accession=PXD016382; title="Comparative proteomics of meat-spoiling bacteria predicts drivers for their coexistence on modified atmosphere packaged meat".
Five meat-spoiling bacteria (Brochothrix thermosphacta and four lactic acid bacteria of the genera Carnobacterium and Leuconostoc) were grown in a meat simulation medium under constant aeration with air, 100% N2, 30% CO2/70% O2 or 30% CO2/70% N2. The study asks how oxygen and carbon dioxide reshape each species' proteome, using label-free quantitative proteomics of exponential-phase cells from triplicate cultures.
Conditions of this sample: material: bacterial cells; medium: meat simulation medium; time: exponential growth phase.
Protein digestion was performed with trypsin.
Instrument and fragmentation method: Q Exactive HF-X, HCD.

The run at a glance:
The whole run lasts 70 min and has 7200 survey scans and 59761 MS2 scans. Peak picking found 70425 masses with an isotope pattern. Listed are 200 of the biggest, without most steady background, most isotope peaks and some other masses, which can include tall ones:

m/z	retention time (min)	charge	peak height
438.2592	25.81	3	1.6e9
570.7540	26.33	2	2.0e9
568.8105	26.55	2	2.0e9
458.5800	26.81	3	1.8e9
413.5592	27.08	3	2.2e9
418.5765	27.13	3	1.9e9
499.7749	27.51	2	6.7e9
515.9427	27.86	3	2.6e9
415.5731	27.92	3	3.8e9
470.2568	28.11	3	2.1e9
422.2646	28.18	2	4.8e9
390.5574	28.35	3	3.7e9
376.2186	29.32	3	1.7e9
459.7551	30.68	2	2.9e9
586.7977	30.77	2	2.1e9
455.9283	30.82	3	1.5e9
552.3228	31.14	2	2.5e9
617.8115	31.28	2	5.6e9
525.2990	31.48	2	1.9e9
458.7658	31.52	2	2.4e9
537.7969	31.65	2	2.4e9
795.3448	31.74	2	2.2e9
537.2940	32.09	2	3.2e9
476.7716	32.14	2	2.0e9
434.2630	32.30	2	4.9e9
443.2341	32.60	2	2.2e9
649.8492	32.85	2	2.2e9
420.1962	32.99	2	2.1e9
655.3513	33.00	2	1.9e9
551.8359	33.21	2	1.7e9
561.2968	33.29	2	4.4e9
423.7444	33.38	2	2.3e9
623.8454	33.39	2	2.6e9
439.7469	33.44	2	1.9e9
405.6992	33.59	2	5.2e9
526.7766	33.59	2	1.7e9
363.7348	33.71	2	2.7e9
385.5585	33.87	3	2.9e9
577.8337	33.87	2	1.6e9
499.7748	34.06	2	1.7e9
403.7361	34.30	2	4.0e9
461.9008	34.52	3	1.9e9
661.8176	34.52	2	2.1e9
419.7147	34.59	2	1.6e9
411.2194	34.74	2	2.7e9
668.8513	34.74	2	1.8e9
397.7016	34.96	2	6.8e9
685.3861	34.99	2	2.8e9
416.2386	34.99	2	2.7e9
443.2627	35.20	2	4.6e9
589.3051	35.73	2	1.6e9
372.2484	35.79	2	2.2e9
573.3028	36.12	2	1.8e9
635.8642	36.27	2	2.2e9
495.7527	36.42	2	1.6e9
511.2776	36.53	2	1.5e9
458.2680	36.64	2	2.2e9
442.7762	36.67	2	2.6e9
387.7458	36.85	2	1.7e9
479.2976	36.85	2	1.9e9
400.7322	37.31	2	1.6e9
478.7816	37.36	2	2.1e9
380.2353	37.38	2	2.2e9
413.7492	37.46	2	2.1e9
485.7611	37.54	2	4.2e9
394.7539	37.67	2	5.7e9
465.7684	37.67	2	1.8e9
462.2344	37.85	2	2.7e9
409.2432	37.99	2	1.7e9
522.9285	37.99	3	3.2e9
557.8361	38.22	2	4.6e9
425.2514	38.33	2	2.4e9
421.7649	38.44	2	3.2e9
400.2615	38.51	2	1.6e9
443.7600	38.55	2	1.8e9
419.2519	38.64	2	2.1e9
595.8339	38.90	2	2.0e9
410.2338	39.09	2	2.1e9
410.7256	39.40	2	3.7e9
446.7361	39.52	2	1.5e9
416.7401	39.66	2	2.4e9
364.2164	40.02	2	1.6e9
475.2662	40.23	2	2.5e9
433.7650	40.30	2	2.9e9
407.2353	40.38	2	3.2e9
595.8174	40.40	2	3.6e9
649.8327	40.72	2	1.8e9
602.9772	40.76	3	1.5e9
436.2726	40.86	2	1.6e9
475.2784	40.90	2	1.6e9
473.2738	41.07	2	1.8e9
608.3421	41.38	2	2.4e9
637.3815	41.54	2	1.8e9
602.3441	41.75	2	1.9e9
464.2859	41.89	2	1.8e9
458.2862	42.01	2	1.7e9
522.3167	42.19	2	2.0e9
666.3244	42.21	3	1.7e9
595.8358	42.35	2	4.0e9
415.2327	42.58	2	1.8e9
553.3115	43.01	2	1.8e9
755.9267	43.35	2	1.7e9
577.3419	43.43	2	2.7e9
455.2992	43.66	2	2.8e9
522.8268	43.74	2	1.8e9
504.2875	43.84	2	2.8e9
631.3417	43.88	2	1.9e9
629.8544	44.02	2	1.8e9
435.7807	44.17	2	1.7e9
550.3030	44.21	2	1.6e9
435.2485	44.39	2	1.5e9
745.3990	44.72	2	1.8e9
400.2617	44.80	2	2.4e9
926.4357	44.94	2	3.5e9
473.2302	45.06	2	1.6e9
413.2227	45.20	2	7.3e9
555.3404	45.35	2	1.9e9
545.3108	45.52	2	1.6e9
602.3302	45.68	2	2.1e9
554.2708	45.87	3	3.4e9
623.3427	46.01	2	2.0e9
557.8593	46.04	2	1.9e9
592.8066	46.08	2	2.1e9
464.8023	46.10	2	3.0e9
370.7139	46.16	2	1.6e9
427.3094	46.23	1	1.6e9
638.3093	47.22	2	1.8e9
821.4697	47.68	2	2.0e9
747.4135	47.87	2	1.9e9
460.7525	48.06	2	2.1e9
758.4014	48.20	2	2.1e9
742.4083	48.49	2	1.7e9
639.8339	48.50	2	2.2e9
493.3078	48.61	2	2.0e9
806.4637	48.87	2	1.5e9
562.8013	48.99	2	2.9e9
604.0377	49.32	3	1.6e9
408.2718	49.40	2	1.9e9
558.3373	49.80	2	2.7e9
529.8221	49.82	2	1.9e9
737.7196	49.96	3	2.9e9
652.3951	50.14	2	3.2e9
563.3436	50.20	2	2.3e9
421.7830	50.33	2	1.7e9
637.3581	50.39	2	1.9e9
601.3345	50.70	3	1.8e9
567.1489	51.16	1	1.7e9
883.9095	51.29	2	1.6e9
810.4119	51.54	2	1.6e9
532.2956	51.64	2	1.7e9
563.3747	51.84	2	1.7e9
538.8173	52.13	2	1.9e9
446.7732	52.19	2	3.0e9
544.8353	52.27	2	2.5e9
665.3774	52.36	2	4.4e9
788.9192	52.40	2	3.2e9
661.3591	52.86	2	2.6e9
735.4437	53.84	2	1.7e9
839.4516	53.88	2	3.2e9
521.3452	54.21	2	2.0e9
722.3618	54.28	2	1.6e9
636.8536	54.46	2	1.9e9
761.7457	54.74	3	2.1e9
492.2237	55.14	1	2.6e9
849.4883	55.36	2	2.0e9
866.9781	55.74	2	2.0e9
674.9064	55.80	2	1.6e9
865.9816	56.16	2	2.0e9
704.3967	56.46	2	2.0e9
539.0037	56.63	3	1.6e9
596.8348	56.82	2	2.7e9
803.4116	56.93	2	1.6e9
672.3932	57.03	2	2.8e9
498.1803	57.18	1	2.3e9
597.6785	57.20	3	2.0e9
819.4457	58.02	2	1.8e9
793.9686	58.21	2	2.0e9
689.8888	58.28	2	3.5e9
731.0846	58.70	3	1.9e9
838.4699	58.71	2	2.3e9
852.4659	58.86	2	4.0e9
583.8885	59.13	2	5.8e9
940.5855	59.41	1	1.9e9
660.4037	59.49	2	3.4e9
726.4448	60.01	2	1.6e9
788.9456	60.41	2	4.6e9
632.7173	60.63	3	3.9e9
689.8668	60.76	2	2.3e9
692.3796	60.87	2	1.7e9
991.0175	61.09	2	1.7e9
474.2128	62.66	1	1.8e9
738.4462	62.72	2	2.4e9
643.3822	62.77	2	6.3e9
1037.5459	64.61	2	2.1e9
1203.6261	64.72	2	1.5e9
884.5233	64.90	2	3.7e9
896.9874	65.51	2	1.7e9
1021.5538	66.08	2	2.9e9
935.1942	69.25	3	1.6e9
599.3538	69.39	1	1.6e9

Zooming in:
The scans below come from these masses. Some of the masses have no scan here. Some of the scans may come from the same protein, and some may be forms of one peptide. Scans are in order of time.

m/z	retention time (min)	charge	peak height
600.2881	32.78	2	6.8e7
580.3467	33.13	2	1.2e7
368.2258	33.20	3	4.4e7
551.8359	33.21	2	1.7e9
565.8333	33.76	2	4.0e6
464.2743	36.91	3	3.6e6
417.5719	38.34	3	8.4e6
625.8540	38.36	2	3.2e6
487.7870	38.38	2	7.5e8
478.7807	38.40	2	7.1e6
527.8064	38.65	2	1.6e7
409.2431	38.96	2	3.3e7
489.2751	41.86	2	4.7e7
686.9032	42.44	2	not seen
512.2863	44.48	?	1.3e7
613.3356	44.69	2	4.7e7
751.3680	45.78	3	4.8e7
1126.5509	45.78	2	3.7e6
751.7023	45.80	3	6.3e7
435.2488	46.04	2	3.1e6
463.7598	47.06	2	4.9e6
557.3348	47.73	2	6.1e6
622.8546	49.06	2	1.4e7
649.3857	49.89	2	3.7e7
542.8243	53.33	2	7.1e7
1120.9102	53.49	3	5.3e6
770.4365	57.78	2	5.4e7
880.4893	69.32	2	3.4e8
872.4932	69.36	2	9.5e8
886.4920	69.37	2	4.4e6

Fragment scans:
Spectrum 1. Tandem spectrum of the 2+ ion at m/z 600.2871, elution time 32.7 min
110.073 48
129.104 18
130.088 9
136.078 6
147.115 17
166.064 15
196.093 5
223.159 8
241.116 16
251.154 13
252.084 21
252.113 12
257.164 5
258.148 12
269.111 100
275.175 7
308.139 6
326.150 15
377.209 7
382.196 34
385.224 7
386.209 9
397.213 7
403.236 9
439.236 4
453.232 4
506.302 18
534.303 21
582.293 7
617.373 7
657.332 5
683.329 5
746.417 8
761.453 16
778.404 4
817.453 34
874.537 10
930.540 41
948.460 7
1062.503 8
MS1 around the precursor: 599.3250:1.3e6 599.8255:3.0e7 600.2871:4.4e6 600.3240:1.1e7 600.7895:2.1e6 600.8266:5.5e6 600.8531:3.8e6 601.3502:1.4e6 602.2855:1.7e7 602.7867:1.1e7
Interpretation: HNFGSPYSYK
Confidence: 99%
Protein: Peptide ABC transporter substrate-binding protein (CNY62_02685, A0A1D2LUF9)
Annotated peaks:
imm H	110.073
y1-H2O	129.104
y1-NH3	130.088
imm Y	136.078
y1	147.115
b2	252.113
y3	397.213
y5	657.332
y8	948.460
y9	1062.503
Probable co-eluting peptide: MHLAETIQQK, charge 2, m/z 599.83; its peaks: b2 269.111, y2 275.175, b3 382.196, y3 403.236, b4 453.232, y5 617.373, b6 683.329, y6 746.417, y7 817.453, y8 930.540

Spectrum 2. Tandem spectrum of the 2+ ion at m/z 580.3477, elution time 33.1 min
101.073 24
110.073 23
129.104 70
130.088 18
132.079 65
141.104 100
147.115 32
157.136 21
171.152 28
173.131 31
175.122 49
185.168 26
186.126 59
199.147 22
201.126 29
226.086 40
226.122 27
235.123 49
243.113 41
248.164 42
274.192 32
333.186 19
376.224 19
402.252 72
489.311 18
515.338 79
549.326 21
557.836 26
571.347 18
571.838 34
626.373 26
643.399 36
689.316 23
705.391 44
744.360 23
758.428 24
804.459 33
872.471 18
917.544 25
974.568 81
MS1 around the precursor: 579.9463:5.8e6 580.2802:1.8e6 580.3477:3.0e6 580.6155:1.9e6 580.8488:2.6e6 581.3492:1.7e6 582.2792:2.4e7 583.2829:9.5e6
Interpretation: [Carbamidomethyl]-KGLVSEIQTK
Confidence: 75%
Other contenders: K[Carbamidomethyl]GLVSEIQTK (confidence 10%)
Protein: Large ribosomal subunit protein uL10 (rplJ, A0A1D2L463)
Annotated peaks (best match):
imm Q	101.073
y1-H2O	129.104
y1-NH3	130.088
y1	147.115
b1	186.126
b2-NH3	226.122
y2	248.164
y3	376.224
y4	489.311
p-H2O++	571.347
p-NH3++	571.838
y6	705.391
y7	804.459
y8	917.544
y9	974.568

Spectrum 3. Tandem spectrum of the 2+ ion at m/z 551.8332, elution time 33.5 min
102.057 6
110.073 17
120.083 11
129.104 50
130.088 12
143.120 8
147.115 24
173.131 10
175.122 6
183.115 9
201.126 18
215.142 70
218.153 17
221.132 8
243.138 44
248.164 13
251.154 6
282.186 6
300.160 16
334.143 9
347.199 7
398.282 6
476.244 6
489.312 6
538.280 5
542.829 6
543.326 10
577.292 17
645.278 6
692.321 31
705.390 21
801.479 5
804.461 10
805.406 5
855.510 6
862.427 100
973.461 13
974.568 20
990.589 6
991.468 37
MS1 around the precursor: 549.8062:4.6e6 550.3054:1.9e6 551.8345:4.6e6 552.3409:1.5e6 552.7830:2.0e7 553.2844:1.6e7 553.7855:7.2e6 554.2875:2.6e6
Interpretation: KGLVSEIQTK
Confidence: 99%
Protein: Large ribosomal subunit protein uL10 (rplJ, A0A1D2L463)
Annotated peaks:
imm E	102.057
y1-H2O	129.104
y1-NH3	130.088
y1	147.115
y2	248.164
b3-NH3	282.186
b4	398.282
y4	489.312
p-H2O++	542.829
p-NH3++	543.326
y6	705.390
y7	804.461
b8	855.510
y9	974.568
Probable co-eluting peptide: IEGIDTEEAK, charge 2, m/z 552.78; its peaks: y2 218.153, b2 243.138, b3 300.160, y3 347.199, y4 476.244, y5 577.292, y6 692.321, y7 805.406, y8 862.427, y9 991.468

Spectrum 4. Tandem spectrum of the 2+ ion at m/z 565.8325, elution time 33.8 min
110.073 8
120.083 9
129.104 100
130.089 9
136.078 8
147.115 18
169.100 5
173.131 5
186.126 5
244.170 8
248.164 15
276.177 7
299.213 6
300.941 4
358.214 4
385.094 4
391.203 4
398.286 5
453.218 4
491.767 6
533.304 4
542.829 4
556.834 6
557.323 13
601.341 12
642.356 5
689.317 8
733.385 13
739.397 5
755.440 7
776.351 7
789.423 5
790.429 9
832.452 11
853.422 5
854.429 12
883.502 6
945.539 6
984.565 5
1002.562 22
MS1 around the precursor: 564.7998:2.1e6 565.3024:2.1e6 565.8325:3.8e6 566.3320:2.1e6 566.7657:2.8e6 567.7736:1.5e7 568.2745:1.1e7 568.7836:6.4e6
Relative to scan 3, the neutral mass is about 28.00 Da heavier. Recurring here: that scan's b4, y1 and y2. Shifted by that mass: scan 3's b8 to 883.502, y6 to 733.385, y7 to 832.452, y9 to 1002.562.
Interpretation: KGLVS[Formyl]EIQTK
Confidence: 90%
Protein: Large ribosomal subunit protein uL10 (rplJ, A0A1D2L463)
Annotated peaks:
y1-H2O	129.104
y1-NH3	130.089
y1	147.115
b2-NH3	169.100
b2	186.126
y2	248.164
b3	299.213
y3-H2O	358.214
b4	398.286
p-NH3++	557.323
b6	642.356
y6	733.385
b7	755.440
y7	832.452
b8	883.502
y8	945.539
y9	1002.562

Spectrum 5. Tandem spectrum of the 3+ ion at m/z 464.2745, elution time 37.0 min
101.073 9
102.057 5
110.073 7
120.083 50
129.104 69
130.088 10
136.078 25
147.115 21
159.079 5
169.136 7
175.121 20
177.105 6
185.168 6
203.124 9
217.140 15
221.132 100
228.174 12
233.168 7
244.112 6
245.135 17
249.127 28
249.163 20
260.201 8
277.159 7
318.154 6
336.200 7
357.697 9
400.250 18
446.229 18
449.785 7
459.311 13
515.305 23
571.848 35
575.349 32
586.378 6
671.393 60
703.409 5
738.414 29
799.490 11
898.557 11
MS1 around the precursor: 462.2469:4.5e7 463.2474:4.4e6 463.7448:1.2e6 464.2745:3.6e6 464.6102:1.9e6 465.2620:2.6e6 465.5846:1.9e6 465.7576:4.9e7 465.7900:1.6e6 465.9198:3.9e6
Interpretation: TFIMVKPDGVKR
Confidence: 99%
Protein: Nucleoside diphosphate kinase (ndk, A0A2X0RLA0)
Annotated peaks:
imm F	120.083
y1	175.121
internal IM-CO	217.140
a2	221.132
internal VK	228.174
internal IM	245.135
b2	249.127
y6++	336.200
y7++	400.250
y8++	449.785
y4	459.311
y9++	515.305
y10++	571.848
y6	671.393
y7	799.490
y8	898.557

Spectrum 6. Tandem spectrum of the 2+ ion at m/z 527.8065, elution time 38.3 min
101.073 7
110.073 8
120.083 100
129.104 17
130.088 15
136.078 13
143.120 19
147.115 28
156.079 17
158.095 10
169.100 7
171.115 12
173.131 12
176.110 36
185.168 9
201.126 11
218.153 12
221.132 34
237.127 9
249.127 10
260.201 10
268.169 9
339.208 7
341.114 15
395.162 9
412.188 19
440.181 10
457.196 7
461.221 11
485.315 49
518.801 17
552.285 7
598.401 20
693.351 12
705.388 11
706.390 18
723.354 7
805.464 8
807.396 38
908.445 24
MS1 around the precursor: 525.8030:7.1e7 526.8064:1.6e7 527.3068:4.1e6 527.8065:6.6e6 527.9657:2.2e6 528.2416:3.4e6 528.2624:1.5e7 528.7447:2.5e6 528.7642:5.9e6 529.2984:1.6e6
Interpretation: QDNVIPAVAK
Confidence: 90%
Protein: Peptide ABC transporter substrate-binding protein (CNY62_02685, A0A1D2LUF9)
Annotated peaks:
a1	101.073
y1-H2O	129.104
y1-NH3	130.088
y1	147.115
y2-NH3	201.126
y2	218.153
internal PAV	268.169
internal PAVA	339.208
b3-NH3	341.114
b4-NH3	440.181
y5	485.315
p-H2O++	518.801
b5-H2O	552.285
y6	598.401

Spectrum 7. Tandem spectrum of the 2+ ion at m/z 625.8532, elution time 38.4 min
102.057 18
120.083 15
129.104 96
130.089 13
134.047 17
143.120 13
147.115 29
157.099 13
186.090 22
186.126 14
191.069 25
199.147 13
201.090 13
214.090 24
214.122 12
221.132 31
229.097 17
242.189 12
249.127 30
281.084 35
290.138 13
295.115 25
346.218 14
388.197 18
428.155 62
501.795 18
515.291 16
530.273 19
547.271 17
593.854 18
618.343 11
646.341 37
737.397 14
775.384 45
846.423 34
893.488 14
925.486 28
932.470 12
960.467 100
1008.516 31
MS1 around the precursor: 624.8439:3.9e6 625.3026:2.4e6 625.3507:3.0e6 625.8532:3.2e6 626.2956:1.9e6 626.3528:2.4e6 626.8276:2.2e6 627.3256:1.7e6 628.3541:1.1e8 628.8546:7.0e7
Interpretation: TFIM[Oxidation]VKPDGVK
Confidence: 90%
Protein: Nucleoside diphosphate kinase (ndk, A0A2X0RLA0)
Annotated peaks:
imm F	120.083
y1-NH3	130.089
y1	147.115
a2	221.132
b2	249.127
y9++	501.795
y5	515.291

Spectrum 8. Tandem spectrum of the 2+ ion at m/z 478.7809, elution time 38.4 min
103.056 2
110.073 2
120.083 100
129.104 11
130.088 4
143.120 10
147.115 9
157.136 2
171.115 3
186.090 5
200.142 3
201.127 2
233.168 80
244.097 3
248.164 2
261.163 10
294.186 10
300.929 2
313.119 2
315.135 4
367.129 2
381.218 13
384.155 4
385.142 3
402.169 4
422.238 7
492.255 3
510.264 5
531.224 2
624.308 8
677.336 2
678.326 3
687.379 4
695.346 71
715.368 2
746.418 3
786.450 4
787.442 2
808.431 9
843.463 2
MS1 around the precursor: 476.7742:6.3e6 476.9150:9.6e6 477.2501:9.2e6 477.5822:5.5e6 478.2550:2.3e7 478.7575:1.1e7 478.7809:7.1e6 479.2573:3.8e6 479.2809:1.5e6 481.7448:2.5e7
Interpretation: no peptide assigned

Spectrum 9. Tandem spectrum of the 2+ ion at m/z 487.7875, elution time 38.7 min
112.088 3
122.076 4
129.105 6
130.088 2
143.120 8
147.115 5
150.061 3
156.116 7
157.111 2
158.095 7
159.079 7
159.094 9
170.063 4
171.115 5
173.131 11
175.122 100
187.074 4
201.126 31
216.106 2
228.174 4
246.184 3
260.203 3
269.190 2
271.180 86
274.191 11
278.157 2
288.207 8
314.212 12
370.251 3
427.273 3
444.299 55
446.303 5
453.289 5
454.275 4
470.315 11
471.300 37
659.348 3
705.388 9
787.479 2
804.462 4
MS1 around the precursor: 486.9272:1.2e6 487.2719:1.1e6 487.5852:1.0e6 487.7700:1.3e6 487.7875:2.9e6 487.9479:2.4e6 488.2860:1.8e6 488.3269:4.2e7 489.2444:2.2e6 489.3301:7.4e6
Interpretation: unknown

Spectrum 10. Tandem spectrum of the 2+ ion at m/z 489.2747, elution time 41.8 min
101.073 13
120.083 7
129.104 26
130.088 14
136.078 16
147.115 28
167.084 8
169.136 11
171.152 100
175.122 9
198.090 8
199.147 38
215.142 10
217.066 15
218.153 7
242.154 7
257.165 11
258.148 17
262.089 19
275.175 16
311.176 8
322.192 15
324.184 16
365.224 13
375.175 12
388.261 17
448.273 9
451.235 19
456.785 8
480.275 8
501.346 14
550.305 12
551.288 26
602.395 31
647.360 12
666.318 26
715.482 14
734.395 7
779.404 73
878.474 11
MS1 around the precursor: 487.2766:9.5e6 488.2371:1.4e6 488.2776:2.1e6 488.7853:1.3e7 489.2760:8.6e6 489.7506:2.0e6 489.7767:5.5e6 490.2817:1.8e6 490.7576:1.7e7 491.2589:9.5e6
Interpretation: VVLDGEFAK
Confidence: 99%
Protein: Peptide ABC transporter substrate-binding protein (CNY62_02685, A0A1D2LUF9)
Annotated peaks:
imm F	120.083
y1-H2O	129.104
y1-NH3	130.088
y1	147.115
a2	171.152
b2	199.147
y2	218.153
y3	365.224
p-H2O++	480.275
y5	551.288
y6	666.318
y7	779.404
y8	878.474
Probable co-eluting peptide: M[Oxidation]NLTLLQK, charge 2, m/z 488.79; its peaks: b2 262.089, y2 275.175, b3 375.175, y3 388.261, y4 501.346, y5 602.395, y6 715.482

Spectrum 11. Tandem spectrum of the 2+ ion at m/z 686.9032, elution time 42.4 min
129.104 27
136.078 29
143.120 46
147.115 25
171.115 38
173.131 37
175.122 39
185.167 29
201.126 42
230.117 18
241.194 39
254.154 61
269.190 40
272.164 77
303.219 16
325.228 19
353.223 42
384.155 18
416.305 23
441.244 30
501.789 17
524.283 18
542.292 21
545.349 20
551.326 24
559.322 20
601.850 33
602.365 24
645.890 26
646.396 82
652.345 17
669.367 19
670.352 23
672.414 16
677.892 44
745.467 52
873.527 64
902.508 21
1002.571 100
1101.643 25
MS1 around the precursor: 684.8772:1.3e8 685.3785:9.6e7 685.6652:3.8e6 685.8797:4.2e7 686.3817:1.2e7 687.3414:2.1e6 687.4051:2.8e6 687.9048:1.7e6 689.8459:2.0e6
Interpretation: GLTVEQVTELRK
Confidence: 99%
Protein: Large ribosomal subunit protein uL10 (rplJ, A0A1D2L463)
Annotated peaks:
y1-H2O	129.104
a2	143.120
y1	147.115
b2	171.115
internal TV-CO	173.131
internal TV	201.126
b3-H2O	254.154
b3	272.164
y2	303.219
b4-H2O	353.223
y3	416.305
y8++	501.789
y4	545.349
y9++	551.326
y10++	601.850
y5	646.396
p-H2O++	677.892
y6	745.467
y7	873.527
y8	1002.571
y9	1101.643

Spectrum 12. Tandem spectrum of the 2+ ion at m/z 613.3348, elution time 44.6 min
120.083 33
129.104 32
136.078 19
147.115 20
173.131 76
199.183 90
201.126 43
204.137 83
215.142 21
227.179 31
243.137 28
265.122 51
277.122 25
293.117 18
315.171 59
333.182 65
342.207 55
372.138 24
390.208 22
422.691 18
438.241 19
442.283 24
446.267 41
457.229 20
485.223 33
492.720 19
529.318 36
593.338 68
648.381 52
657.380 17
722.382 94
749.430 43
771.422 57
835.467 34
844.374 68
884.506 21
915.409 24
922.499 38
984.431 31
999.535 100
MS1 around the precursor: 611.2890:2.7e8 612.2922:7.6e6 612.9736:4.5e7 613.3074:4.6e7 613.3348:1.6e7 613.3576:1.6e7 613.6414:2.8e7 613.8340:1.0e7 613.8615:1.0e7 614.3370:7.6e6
Interpretation: EYAITPLYQK
Confidence: 90%
Protein: Peptide ABC transporter substrate-binding protein (CNY62_02685, A0A1D2LUF9)
Annotated peaks:
y1-H2O	129.104
imm Y	136.078
y1	147.115
a2	265.122
b2	293.117
y3	438.241
y5	648.381
y6	749.430
Probable co-eluting peptide: M[Oxidation]SHISTGGGASLEFIEGK, charge 3, m/z 612.97; its peaks: y2 204.137, y3 333.182, b3 372.138, y4 446.267, b4 485.223, y5 593.338, y6 722.382, y7 835.467, b9 844.374, b10 915.409, y8 922.499

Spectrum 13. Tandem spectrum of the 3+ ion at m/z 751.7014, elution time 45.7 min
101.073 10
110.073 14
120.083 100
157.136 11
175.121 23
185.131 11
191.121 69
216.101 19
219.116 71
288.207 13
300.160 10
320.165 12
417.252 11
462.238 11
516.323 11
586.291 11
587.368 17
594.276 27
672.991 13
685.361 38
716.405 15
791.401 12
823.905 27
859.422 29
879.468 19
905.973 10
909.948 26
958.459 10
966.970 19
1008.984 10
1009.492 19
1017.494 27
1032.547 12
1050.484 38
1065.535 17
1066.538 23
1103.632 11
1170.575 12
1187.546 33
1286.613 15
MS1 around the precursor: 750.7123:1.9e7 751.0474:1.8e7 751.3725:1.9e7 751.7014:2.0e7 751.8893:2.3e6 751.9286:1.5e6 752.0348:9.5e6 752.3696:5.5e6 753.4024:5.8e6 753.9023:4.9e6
Interpretation: FATNTAFNVVHGSDSLESAER with an M+1 precursor
Confidence: 85%
Protein: a variant or close relative of Nucleoside diphosphate kinase (ndk, A0A2X0RLA0)
Annotated peaks:
imm H	110.073
imm F	120.083
y1	175.121
a2	191.121
internal TN	216.101
b2	219.116
b3	320.165
y4	462.238
y11++	594.276
y7	791.401
y15++	823.905
y16++	859.422
y17++	909.948
y18-NH3++	958.459
y18++	966.970
y19-NH3++	1008.984
y19-NH3++ M+1	1009.492
y19++	1017.494
y10	1050.484
y11	1187.546
y12	1286.613

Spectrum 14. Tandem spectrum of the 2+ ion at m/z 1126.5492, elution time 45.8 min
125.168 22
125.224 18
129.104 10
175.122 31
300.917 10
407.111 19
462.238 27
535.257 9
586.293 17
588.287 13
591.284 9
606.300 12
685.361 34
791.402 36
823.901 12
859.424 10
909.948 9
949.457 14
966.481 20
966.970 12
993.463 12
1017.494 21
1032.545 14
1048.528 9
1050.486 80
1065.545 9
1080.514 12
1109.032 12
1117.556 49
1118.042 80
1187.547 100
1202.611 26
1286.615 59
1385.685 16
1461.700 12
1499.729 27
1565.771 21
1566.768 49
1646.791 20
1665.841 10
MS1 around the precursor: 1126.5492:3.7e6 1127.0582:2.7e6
Interpretation: FATNTAFNVVHGSDSLESAER
Confidence: 99%
Protein: a variant or close relative of Nucleoside diphosphate kinase (ndk, A0A2X0RLA0)
Annotated peaks:
y1	175.122
y4	462.238
b5	535.257
b6-H2O	588.287
y5	591.284
b6	606.300
y7	791.402
y15++	823.901
y16++	859.424
y17++	909.948
b9-NH3	949.457
b9	966.481
y18++	966.970
y9	993.463
y19++	1017.494
b10-NH3	1048.528
y10	1050.486
b10	1065.545
p-NH3++	1118.042
y11	1187.547
b11	1202.611
y12	1286.615
y13	1385.685
b14	1461.700
y14	1499.729
y15	1646.791

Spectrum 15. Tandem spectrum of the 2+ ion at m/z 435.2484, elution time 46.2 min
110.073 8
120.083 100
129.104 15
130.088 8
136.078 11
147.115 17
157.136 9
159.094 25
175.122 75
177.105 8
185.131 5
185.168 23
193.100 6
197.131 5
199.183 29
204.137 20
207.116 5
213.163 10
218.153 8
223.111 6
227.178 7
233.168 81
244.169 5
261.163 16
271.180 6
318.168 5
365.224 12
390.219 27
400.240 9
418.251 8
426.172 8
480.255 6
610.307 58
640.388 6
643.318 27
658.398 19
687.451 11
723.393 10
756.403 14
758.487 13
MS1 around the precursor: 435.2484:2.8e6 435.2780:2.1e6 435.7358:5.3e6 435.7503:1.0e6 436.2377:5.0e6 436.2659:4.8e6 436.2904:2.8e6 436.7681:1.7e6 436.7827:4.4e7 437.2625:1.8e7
Interpretation: ILYDFAK
Confidence: 95%
Protein: Large ribosomal subunit protein uL10 (rplJ, A0A1D2L463)
Annotated peaks:
imm F	120.083
y1-H2O	129.104
y1-NH3	130.088
imm Y	136.078
y1	147.115
a2	199.183
y2	218.153
b2	227.178
y3	365.224
internal YDF	426.172
y4	480.255
y5	643.318
y6	756.403

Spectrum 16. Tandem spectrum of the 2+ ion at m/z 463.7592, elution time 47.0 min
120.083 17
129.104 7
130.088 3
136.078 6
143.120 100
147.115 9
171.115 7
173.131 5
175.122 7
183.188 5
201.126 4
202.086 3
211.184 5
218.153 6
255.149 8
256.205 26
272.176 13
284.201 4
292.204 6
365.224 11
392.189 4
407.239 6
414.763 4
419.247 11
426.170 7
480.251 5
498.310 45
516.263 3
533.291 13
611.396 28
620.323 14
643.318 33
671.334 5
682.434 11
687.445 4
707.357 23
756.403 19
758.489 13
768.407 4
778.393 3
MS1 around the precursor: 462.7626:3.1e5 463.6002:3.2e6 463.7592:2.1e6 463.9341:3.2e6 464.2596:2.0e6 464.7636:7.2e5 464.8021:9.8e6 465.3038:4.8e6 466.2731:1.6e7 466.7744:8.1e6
Against scan 15, the neutral mass is about 57.02 Da heavier. The peaks in common include that scan's y1, y2, y3, y4, y5 and y6. Shifted by that mass: scan 15's b2 to 284.201.
Interpretation: [Carbamidomethyl]-ILYDFAK
Confidence: 90%
Protein: Large ribosomal subunit protein uL10 (rplJ, A0A1D2L463)
Annotated peaks:
imm F	120.083
y1-H2O	129.104
y1-NH3	130.088
imm Y	136.078
a1	143.120
y1	147.115
b1	171.115
y2-NH3	201.126
y2	218.153
a2	256.205
b2	284.201
y3	365.224
internal LYD	392.189
internal YDF	426.170
y4	480.251
y5	643.318
y6	756.403

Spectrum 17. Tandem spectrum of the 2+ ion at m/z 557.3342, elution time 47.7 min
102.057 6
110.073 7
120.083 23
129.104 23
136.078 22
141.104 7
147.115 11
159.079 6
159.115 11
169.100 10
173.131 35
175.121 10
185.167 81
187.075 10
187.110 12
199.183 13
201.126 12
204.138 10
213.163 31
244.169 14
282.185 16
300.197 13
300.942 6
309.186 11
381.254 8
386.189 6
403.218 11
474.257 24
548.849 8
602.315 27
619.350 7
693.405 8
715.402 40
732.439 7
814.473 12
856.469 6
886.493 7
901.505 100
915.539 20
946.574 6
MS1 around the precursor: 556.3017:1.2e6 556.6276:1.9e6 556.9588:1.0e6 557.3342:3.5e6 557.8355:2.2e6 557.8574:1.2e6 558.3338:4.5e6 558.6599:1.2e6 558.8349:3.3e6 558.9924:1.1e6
Interpretation: LVSVLQAPMR
Confidence: 99%
Protein: Large ribosomal subunit protein uL10 (rplJ, A0A1D2L463)
Annotated peaks:
internal AP-CO	141.104
internal VS-CO	159.115
internal AP	169.100
y1	175.121
a2	185.167
internal VS	187.110
b2	213.163
b3-H2O	282.185
b3	300.197
b4-H2O	381.254
y3-NH3	386.189
y3	403.218
y4	474.257
y5	602.315
y6	715.402
y7	814.473
y8	901.505

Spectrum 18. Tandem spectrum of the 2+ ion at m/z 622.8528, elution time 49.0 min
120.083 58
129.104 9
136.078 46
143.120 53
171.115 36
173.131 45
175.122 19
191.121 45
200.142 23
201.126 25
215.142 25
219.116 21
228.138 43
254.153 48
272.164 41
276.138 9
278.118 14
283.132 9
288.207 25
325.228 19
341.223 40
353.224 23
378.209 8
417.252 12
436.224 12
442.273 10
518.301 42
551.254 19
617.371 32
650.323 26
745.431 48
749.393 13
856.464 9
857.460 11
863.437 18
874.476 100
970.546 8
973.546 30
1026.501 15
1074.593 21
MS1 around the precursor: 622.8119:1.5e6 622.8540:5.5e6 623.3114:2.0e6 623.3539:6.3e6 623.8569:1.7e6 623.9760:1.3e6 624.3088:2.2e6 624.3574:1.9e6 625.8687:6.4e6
Against scan 11, this peptide measures about 128.10 Da lighter. Recurring here: scan 11's b2 and b3. Shifted by that mass: scan 11's y2 to 175.122 (y1 here), y3 to 288.207 (y2 here), y4 to 417.252 (y3 here), y5 to 518.301 (y4 here), y6 to 617.371 (y5 here).
Interpretation: GLTVEQVTELR
Confidence: 99%
Protein: Large ribosomal subunit protein uL10 (rplJ, A0A1D2L463)
Annotated peaks:
a2	143.120
b2	171.115
internal TV-CO	173.131
y1	175.122
internal QV-CO	200.142
internal TV	201.126
internal LT	215.142
internal QV	228.138
b3-H2O	254.153
b3	272.164
y2	288.207
b4-H2O	353.224
y3	417.252
y4	518.301
y5	617.371
y6	745.431
y7-H2O	856.464
y7	874.476
y8	973.546
y9	1074.593

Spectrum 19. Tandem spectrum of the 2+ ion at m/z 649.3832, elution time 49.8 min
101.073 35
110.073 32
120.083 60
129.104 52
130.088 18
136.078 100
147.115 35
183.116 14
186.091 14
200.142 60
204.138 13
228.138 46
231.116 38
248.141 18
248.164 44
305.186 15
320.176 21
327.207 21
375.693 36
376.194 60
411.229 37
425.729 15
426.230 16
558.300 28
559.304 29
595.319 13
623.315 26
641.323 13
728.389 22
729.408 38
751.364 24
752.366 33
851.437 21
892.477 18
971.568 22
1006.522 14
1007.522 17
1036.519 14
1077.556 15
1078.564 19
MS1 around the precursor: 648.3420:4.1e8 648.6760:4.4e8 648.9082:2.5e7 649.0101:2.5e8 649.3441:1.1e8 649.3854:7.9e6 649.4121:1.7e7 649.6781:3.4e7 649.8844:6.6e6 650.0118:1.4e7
Interpretation: NLVAAENILVNK
Confidence: 90%
Protein: Peptide ABC transporter substrate-binding protein (CNY62_02685, A0A1D2LUF9)
Annotated peaks:
y1-NH3	130.088
y1	147.115
a2	200.142
b2	228.138
b3	327.207
y9	971.568

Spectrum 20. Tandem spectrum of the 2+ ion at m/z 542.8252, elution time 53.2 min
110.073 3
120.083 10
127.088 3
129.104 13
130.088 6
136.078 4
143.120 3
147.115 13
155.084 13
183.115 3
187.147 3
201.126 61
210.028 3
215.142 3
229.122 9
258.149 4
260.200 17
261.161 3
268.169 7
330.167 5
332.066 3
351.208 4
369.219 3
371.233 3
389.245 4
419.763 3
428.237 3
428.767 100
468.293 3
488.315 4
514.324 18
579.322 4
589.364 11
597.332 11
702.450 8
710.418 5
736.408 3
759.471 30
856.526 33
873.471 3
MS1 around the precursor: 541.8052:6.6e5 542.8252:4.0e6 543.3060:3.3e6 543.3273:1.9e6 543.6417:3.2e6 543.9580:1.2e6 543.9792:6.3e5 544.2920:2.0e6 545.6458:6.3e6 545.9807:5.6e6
Interpretation: DLPGLTVEIK
Confidence: 99%
Protein: Peptide ABC transporter substrate-binding protein (CNY62_02685, A0A1D2LUF9)
Annotated peaks:
internal PG-CO	127.088
y1-H2O	129.104
y1-NH3	130.088
y1	147.115
internal PG	155.084
internal LT-CO	187.147
a2	201.126
internal LT	215.142
b2	229.122
y2	260.200
internal LPG	268.169
internal PGLT	369.219
y3-H2O	371.233
y3	389.245
y8-H2O++	419.763
y8++	428.767
y4	488.315
b6-H2O	579.322
y5	589.364
b6	597.332
y6	702.450
y7	759.471
y8	856.526

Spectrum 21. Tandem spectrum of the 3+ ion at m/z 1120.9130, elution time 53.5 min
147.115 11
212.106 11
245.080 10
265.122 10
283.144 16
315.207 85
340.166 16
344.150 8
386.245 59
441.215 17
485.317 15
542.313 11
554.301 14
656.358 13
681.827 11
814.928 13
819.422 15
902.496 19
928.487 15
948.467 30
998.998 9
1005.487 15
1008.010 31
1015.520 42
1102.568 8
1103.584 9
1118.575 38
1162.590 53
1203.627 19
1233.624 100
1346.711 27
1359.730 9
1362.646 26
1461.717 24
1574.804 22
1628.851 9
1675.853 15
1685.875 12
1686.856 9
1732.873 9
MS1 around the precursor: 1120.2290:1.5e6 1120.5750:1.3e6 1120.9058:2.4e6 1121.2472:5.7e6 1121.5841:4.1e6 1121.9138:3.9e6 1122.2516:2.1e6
Interpretation: RAATAANYEGLN[Deamidated]EVLTGPNAIAFSNDDVVAPAK
Confidence: 95%
Protein: Large ribosomal subunit protein uL10 (rplJ, A0A1D2L463)
Annotated peaks:
y1	147.115
internal PN	212.106
internal N[Deamidated]E	245.080
internal PNA	283.144
y3	315.207
internal GPNA	340.166
internal N[Deamidated]EV	344.150
y4	386.245
y5	485.317
b6	542.313
b7	656.358
b13++	681.827
y16++	814.928
b8	819.422
y9	928.487
b9	948.467
b20-H2O++	998.998
b10	1005.487
b20++	1008.010
y10	1015.520
b11	1118.575
y11	1162.590
y12	1233.624
y13	1346.711
b13	1362.646
b14	1461.717
b15	1574.804
y16	1628.851
b16	1675.853
y17	1685.875
b17	1732.873

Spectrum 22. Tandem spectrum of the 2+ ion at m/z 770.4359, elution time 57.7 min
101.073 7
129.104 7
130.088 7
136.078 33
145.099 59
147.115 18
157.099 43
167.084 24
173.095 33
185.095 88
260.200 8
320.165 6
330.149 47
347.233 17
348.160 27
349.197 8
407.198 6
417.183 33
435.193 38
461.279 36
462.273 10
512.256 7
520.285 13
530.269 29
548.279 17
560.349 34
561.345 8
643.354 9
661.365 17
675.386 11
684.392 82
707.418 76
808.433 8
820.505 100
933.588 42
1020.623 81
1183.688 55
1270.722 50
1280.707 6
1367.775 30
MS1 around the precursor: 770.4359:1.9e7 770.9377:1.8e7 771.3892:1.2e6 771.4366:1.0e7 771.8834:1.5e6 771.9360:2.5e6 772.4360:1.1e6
Interpretation: TAPSYSILFVNSIK
Confidence: 99%
Protein: Peptide ABC transporter substrate-binding protein (CNY62_02685, A0A1D2LUF9)
Annotated peaks:
y1-H2O	129.104
y1-NH3	130.088
imm Y	136.078
a2	145.099
y1	147.115
internal PS-CO	157.099
internal PS-H2O	167.084
b2	173.095
internal PS	185.095
y2	260.200
internal PSY-H2O	330.149
y3	347.233
internal PSY	348.160
internal PSYS	435.193
y4	461.279
internal PSYSI	548.279
y5	560.349
internal PSYSIL	661.365
y12-H2O++	675.386
y12++	684.392
y6	707.418
y7	820.505
y8	933.588
y9	1020.623
y10	1183.688
y11	1270.722
y12	1367.775

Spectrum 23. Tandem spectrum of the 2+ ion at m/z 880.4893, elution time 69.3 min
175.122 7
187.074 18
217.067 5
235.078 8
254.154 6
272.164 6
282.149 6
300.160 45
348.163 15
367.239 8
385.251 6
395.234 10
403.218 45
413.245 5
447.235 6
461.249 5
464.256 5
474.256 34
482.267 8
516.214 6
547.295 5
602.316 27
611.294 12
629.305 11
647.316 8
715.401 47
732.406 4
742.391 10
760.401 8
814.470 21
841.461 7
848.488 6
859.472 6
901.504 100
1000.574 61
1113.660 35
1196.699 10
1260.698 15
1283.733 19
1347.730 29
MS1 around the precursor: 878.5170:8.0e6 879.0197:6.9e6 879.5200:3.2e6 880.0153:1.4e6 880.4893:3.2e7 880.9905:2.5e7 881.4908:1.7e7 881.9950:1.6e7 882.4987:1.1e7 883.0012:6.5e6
Compared with scan 17, the neutral mass is about 646.31 Da heavier. The peaks in common include scan 17's y1, y3, y4, y5, y6, y7 and y8. Shifted by that mass: scan 17's b2 to 859.472 (b8 here).
Interpretation: EGLLSM[Oxidation]LVSVLQAPMR
Confidence: 99%
Protein: Large ribosomal subunit protein uL10 (rplJ, A0A1D2L463)
Annotated peaks:
y1	175.122
b2	187.074
internal SM[Oxidation]-H2O	217.067
internal SM[Oxidation]	235.078
a3	272.164
b3-H2O	282.149
b3	300.160
internal LSM[Oxidation]	348.163
a4	385.251
b4-H2O	395.234
y3	403.218
b4	413.245
internal SM[Oxidation]LV	447.235
internal LLSM[Oxidation]	461.249
y4	474.256
b5-H2O	482.267
y5	602.316
b6-H2O	629.305
b6	647.316
y6	715.401
a7	732.406
b7-H2O	742.391
b7	760.401
y7	814.470
b8-H2O	841.461
p-CH4SO++	848.488
b8	859.472
y8	901.504
y9	1000.574
y10	1113.660
y11-CH4SO	1196.699
y11	1260.698
y12-CH4SO	1283.733
y12	1347.730

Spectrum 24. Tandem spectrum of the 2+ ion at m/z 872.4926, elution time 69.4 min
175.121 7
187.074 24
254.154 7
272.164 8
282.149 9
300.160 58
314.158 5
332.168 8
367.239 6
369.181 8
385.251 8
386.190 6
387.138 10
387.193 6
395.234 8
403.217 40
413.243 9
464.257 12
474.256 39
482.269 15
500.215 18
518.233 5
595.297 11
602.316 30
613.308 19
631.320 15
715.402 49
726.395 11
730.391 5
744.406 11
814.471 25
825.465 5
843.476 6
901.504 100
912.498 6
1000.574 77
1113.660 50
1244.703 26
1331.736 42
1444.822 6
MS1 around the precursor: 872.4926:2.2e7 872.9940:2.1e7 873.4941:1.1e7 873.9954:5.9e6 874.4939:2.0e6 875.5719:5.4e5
Against scan 23, the neutral mass is about 15.99 Da lighter. The peaks in common include scan 23's y3, y4, y5, y6, y7, y8, y9 and y10. Moved by the same mass: scan 23's b6 to 631.320, b7 to 744.406, b8 to 843.476, y11 to 1244.703, y12 to 1331.736.
Interpretation: EGLLSMLVSVLQAPMR
Confidence: 99%
Protein: Large ribosomal subunit protein uL10 (rplJ, A0A1D2L463)
Annotated peaks:
y1	175.121
b2	187.074
a3	272.164
b3-H2O	282.149
b3	300.160
internal LSM-H2O	314.158
internal LSM	332.168
a4	385.251
y3-NH3	386.190
b4-H2O	395.234
y3	403.217
b4	413.243
y4	474.256
b5-H2O	482.269
y5	602.316
b6-H2O	613.308
b6	631.320
y6	715.402
b7-H2O	726.395
b7	744.406
y7	814.471
b8-H2O	825.465
b8	843.476
y8	901.504
b9-H2O	912.498
y9	1000.574
y10	1113.660
y11	1244.703
y12	1331.736
y13	1444.822

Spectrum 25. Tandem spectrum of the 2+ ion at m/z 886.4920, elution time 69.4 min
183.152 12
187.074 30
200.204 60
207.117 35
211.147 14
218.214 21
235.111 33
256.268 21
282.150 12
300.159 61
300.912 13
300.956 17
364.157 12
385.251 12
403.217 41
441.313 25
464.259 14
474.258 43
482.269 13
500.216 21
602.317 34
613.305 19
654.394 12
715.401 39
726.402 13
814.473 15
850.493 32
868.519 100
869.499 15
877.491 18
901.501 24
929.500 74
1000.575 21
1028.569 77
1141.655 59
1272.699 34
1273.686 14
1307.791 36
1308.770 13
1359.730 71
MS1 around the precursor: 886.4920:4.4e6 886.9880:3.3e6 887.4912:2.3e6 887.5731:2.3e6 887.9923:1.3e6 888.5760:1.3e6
Against scan 24, this peptide measures about 28.00 Da heavier. Shared peaks include that scan's b2, b3, y3, y4, y5, y6 and y7. Moved by the same mass: that scan's y8 to 929.500, y9 to 1028.569, y10 to 1141.655, y11 to 1272.699, y12 to 1359.730.
Interpretation: EGLLSMLVS[Formyl]VLQAPMR
Confidence: 90%
Protein: Large ribosomal subunit protein uL10 (rplJ, A0A1D2L463)
Annotated peaks:
b2	187.074
b3-H2O	282.150
b3	300.159
y3	403.217
y4	474.258
b5-H2O	482.269
y5	602.317
b6-H2O	613.305
y6	715.401
b7-H2O	726.402
y7	814.473
p-H2O++	877.491
y8	929.500
y9	1028.569
y10	1141.655
y11	1272.699
y12	1359.730

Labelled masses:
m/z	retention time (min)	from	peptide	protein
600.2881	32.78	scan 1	HNFGSPYSYK	Peptide ABC transporter substrate-binding protein (A0A1D2LUF9)
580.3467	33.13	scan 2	[Carbamidomethyl]-KGLVSEIQTK (site uncertain)	rplJ
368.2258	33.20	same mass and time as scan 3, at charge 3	KGLVSEIQTK	rplJ
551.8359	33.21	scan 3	KGLVSEIQTK	rplJ
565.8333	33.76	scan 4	KGLVS[Formyl]EIQTK	rplJ
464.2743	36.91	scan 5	TFIMVKPDGVKR	ndk
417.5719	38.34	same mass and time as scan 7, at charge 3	TFIM[Oxidation]VKPDGVK	ndk
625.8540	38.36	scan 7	TFIM[Oxidation]VKPDGVK	ndk
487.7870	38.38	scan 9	not assigned	-
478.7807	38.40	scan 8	not assigned	-
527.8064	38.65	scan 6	QDNVIPAVAK	Peptide ABC transporter substrate-binding protein (A0A1D2LUF9)
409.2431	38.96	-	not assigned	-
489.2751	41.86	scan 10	VVLDGEFAK	Peptide ABC transporter substrate-binding protein (A0A1D2LUF9)
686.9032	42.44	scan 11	GLTVEQVTELRK	rplJ
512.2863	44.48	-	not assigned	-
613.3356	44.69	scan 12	EYAITPLYQK	Peptide ABC transporter substrate-binding protein (A0A1D2LUF9)
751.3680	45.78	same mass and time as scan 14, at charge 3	FATNTAFNVVHGSDSLESAER	a variant or close relative of ndk
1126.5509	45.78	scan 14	FATNTAFNVVHGSDSLESAER	a variant or close relative of ndk
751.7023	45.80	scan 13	FATNTAFNVVHGSDSLESAER with an M+1 precursor	a variant or close relative of ndk
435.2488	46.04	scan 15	ILYDFAK	rplJ
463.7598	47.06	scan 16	[Carbamidomethyl]-ILYDFAK	rplJ
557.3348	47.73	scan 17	LVSVLQAPMR	rplJ
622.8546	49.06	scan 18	GLTVEQVTELR	rplJ
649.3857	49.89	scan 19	NLVAAENILVNK	Peptide ABC transporter substrate-binding protein (A0A1D2LUF9)
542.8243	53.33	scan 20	DLPGLTVEIK	Peptide ABC transporter substrate-binding protein (A0A1D2LUF9)
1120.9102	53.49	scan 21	RAATAANYEGLN[Deamidated]EVLTGPNAIAFSNDDVVAPAK	rplJ
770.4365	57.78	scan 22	TAPSYSILFVNSIK	Peptide ABC transporter substrate-binding protein (A0A1D2LUF9)
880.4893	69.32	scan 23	EGLLSM[Oxidation]LVSVLQAPMR	rplJ
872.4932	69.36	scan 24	EGLLSMLVSVLQAPMR	rplJ
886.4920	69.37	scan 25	EGLLSMLVS[Formyl]VLQAPMR	rplJ

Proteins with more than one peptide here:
- Scans 1, 6, 10, 12, 19, 20 and 22: 7 peptides of Peptide ABC transporter substrate-binding protein (CNY62_02685, A0A1D2LUF9). These scans cover residues 79-88, 133-146, 273-281, 415-424, 498-519 and 535-544 of its 549 residues.
- Scans 2, 3, 4, 11, 15, 16, 17, 18, 21, 23, 24 and 25: 7 peptides of Large ribosomal subunit protein uL10 (rplJ, A0A1D2L463). These scans cover residues 11-20, 34-45, 64-103 and 135-150 of its 168 residues.
- Scans 5, 7, 13 and 14: 3 peptides of Nucleoside diphosphate kinase (ndk, A0A2X0RLA0) or of its close relatives.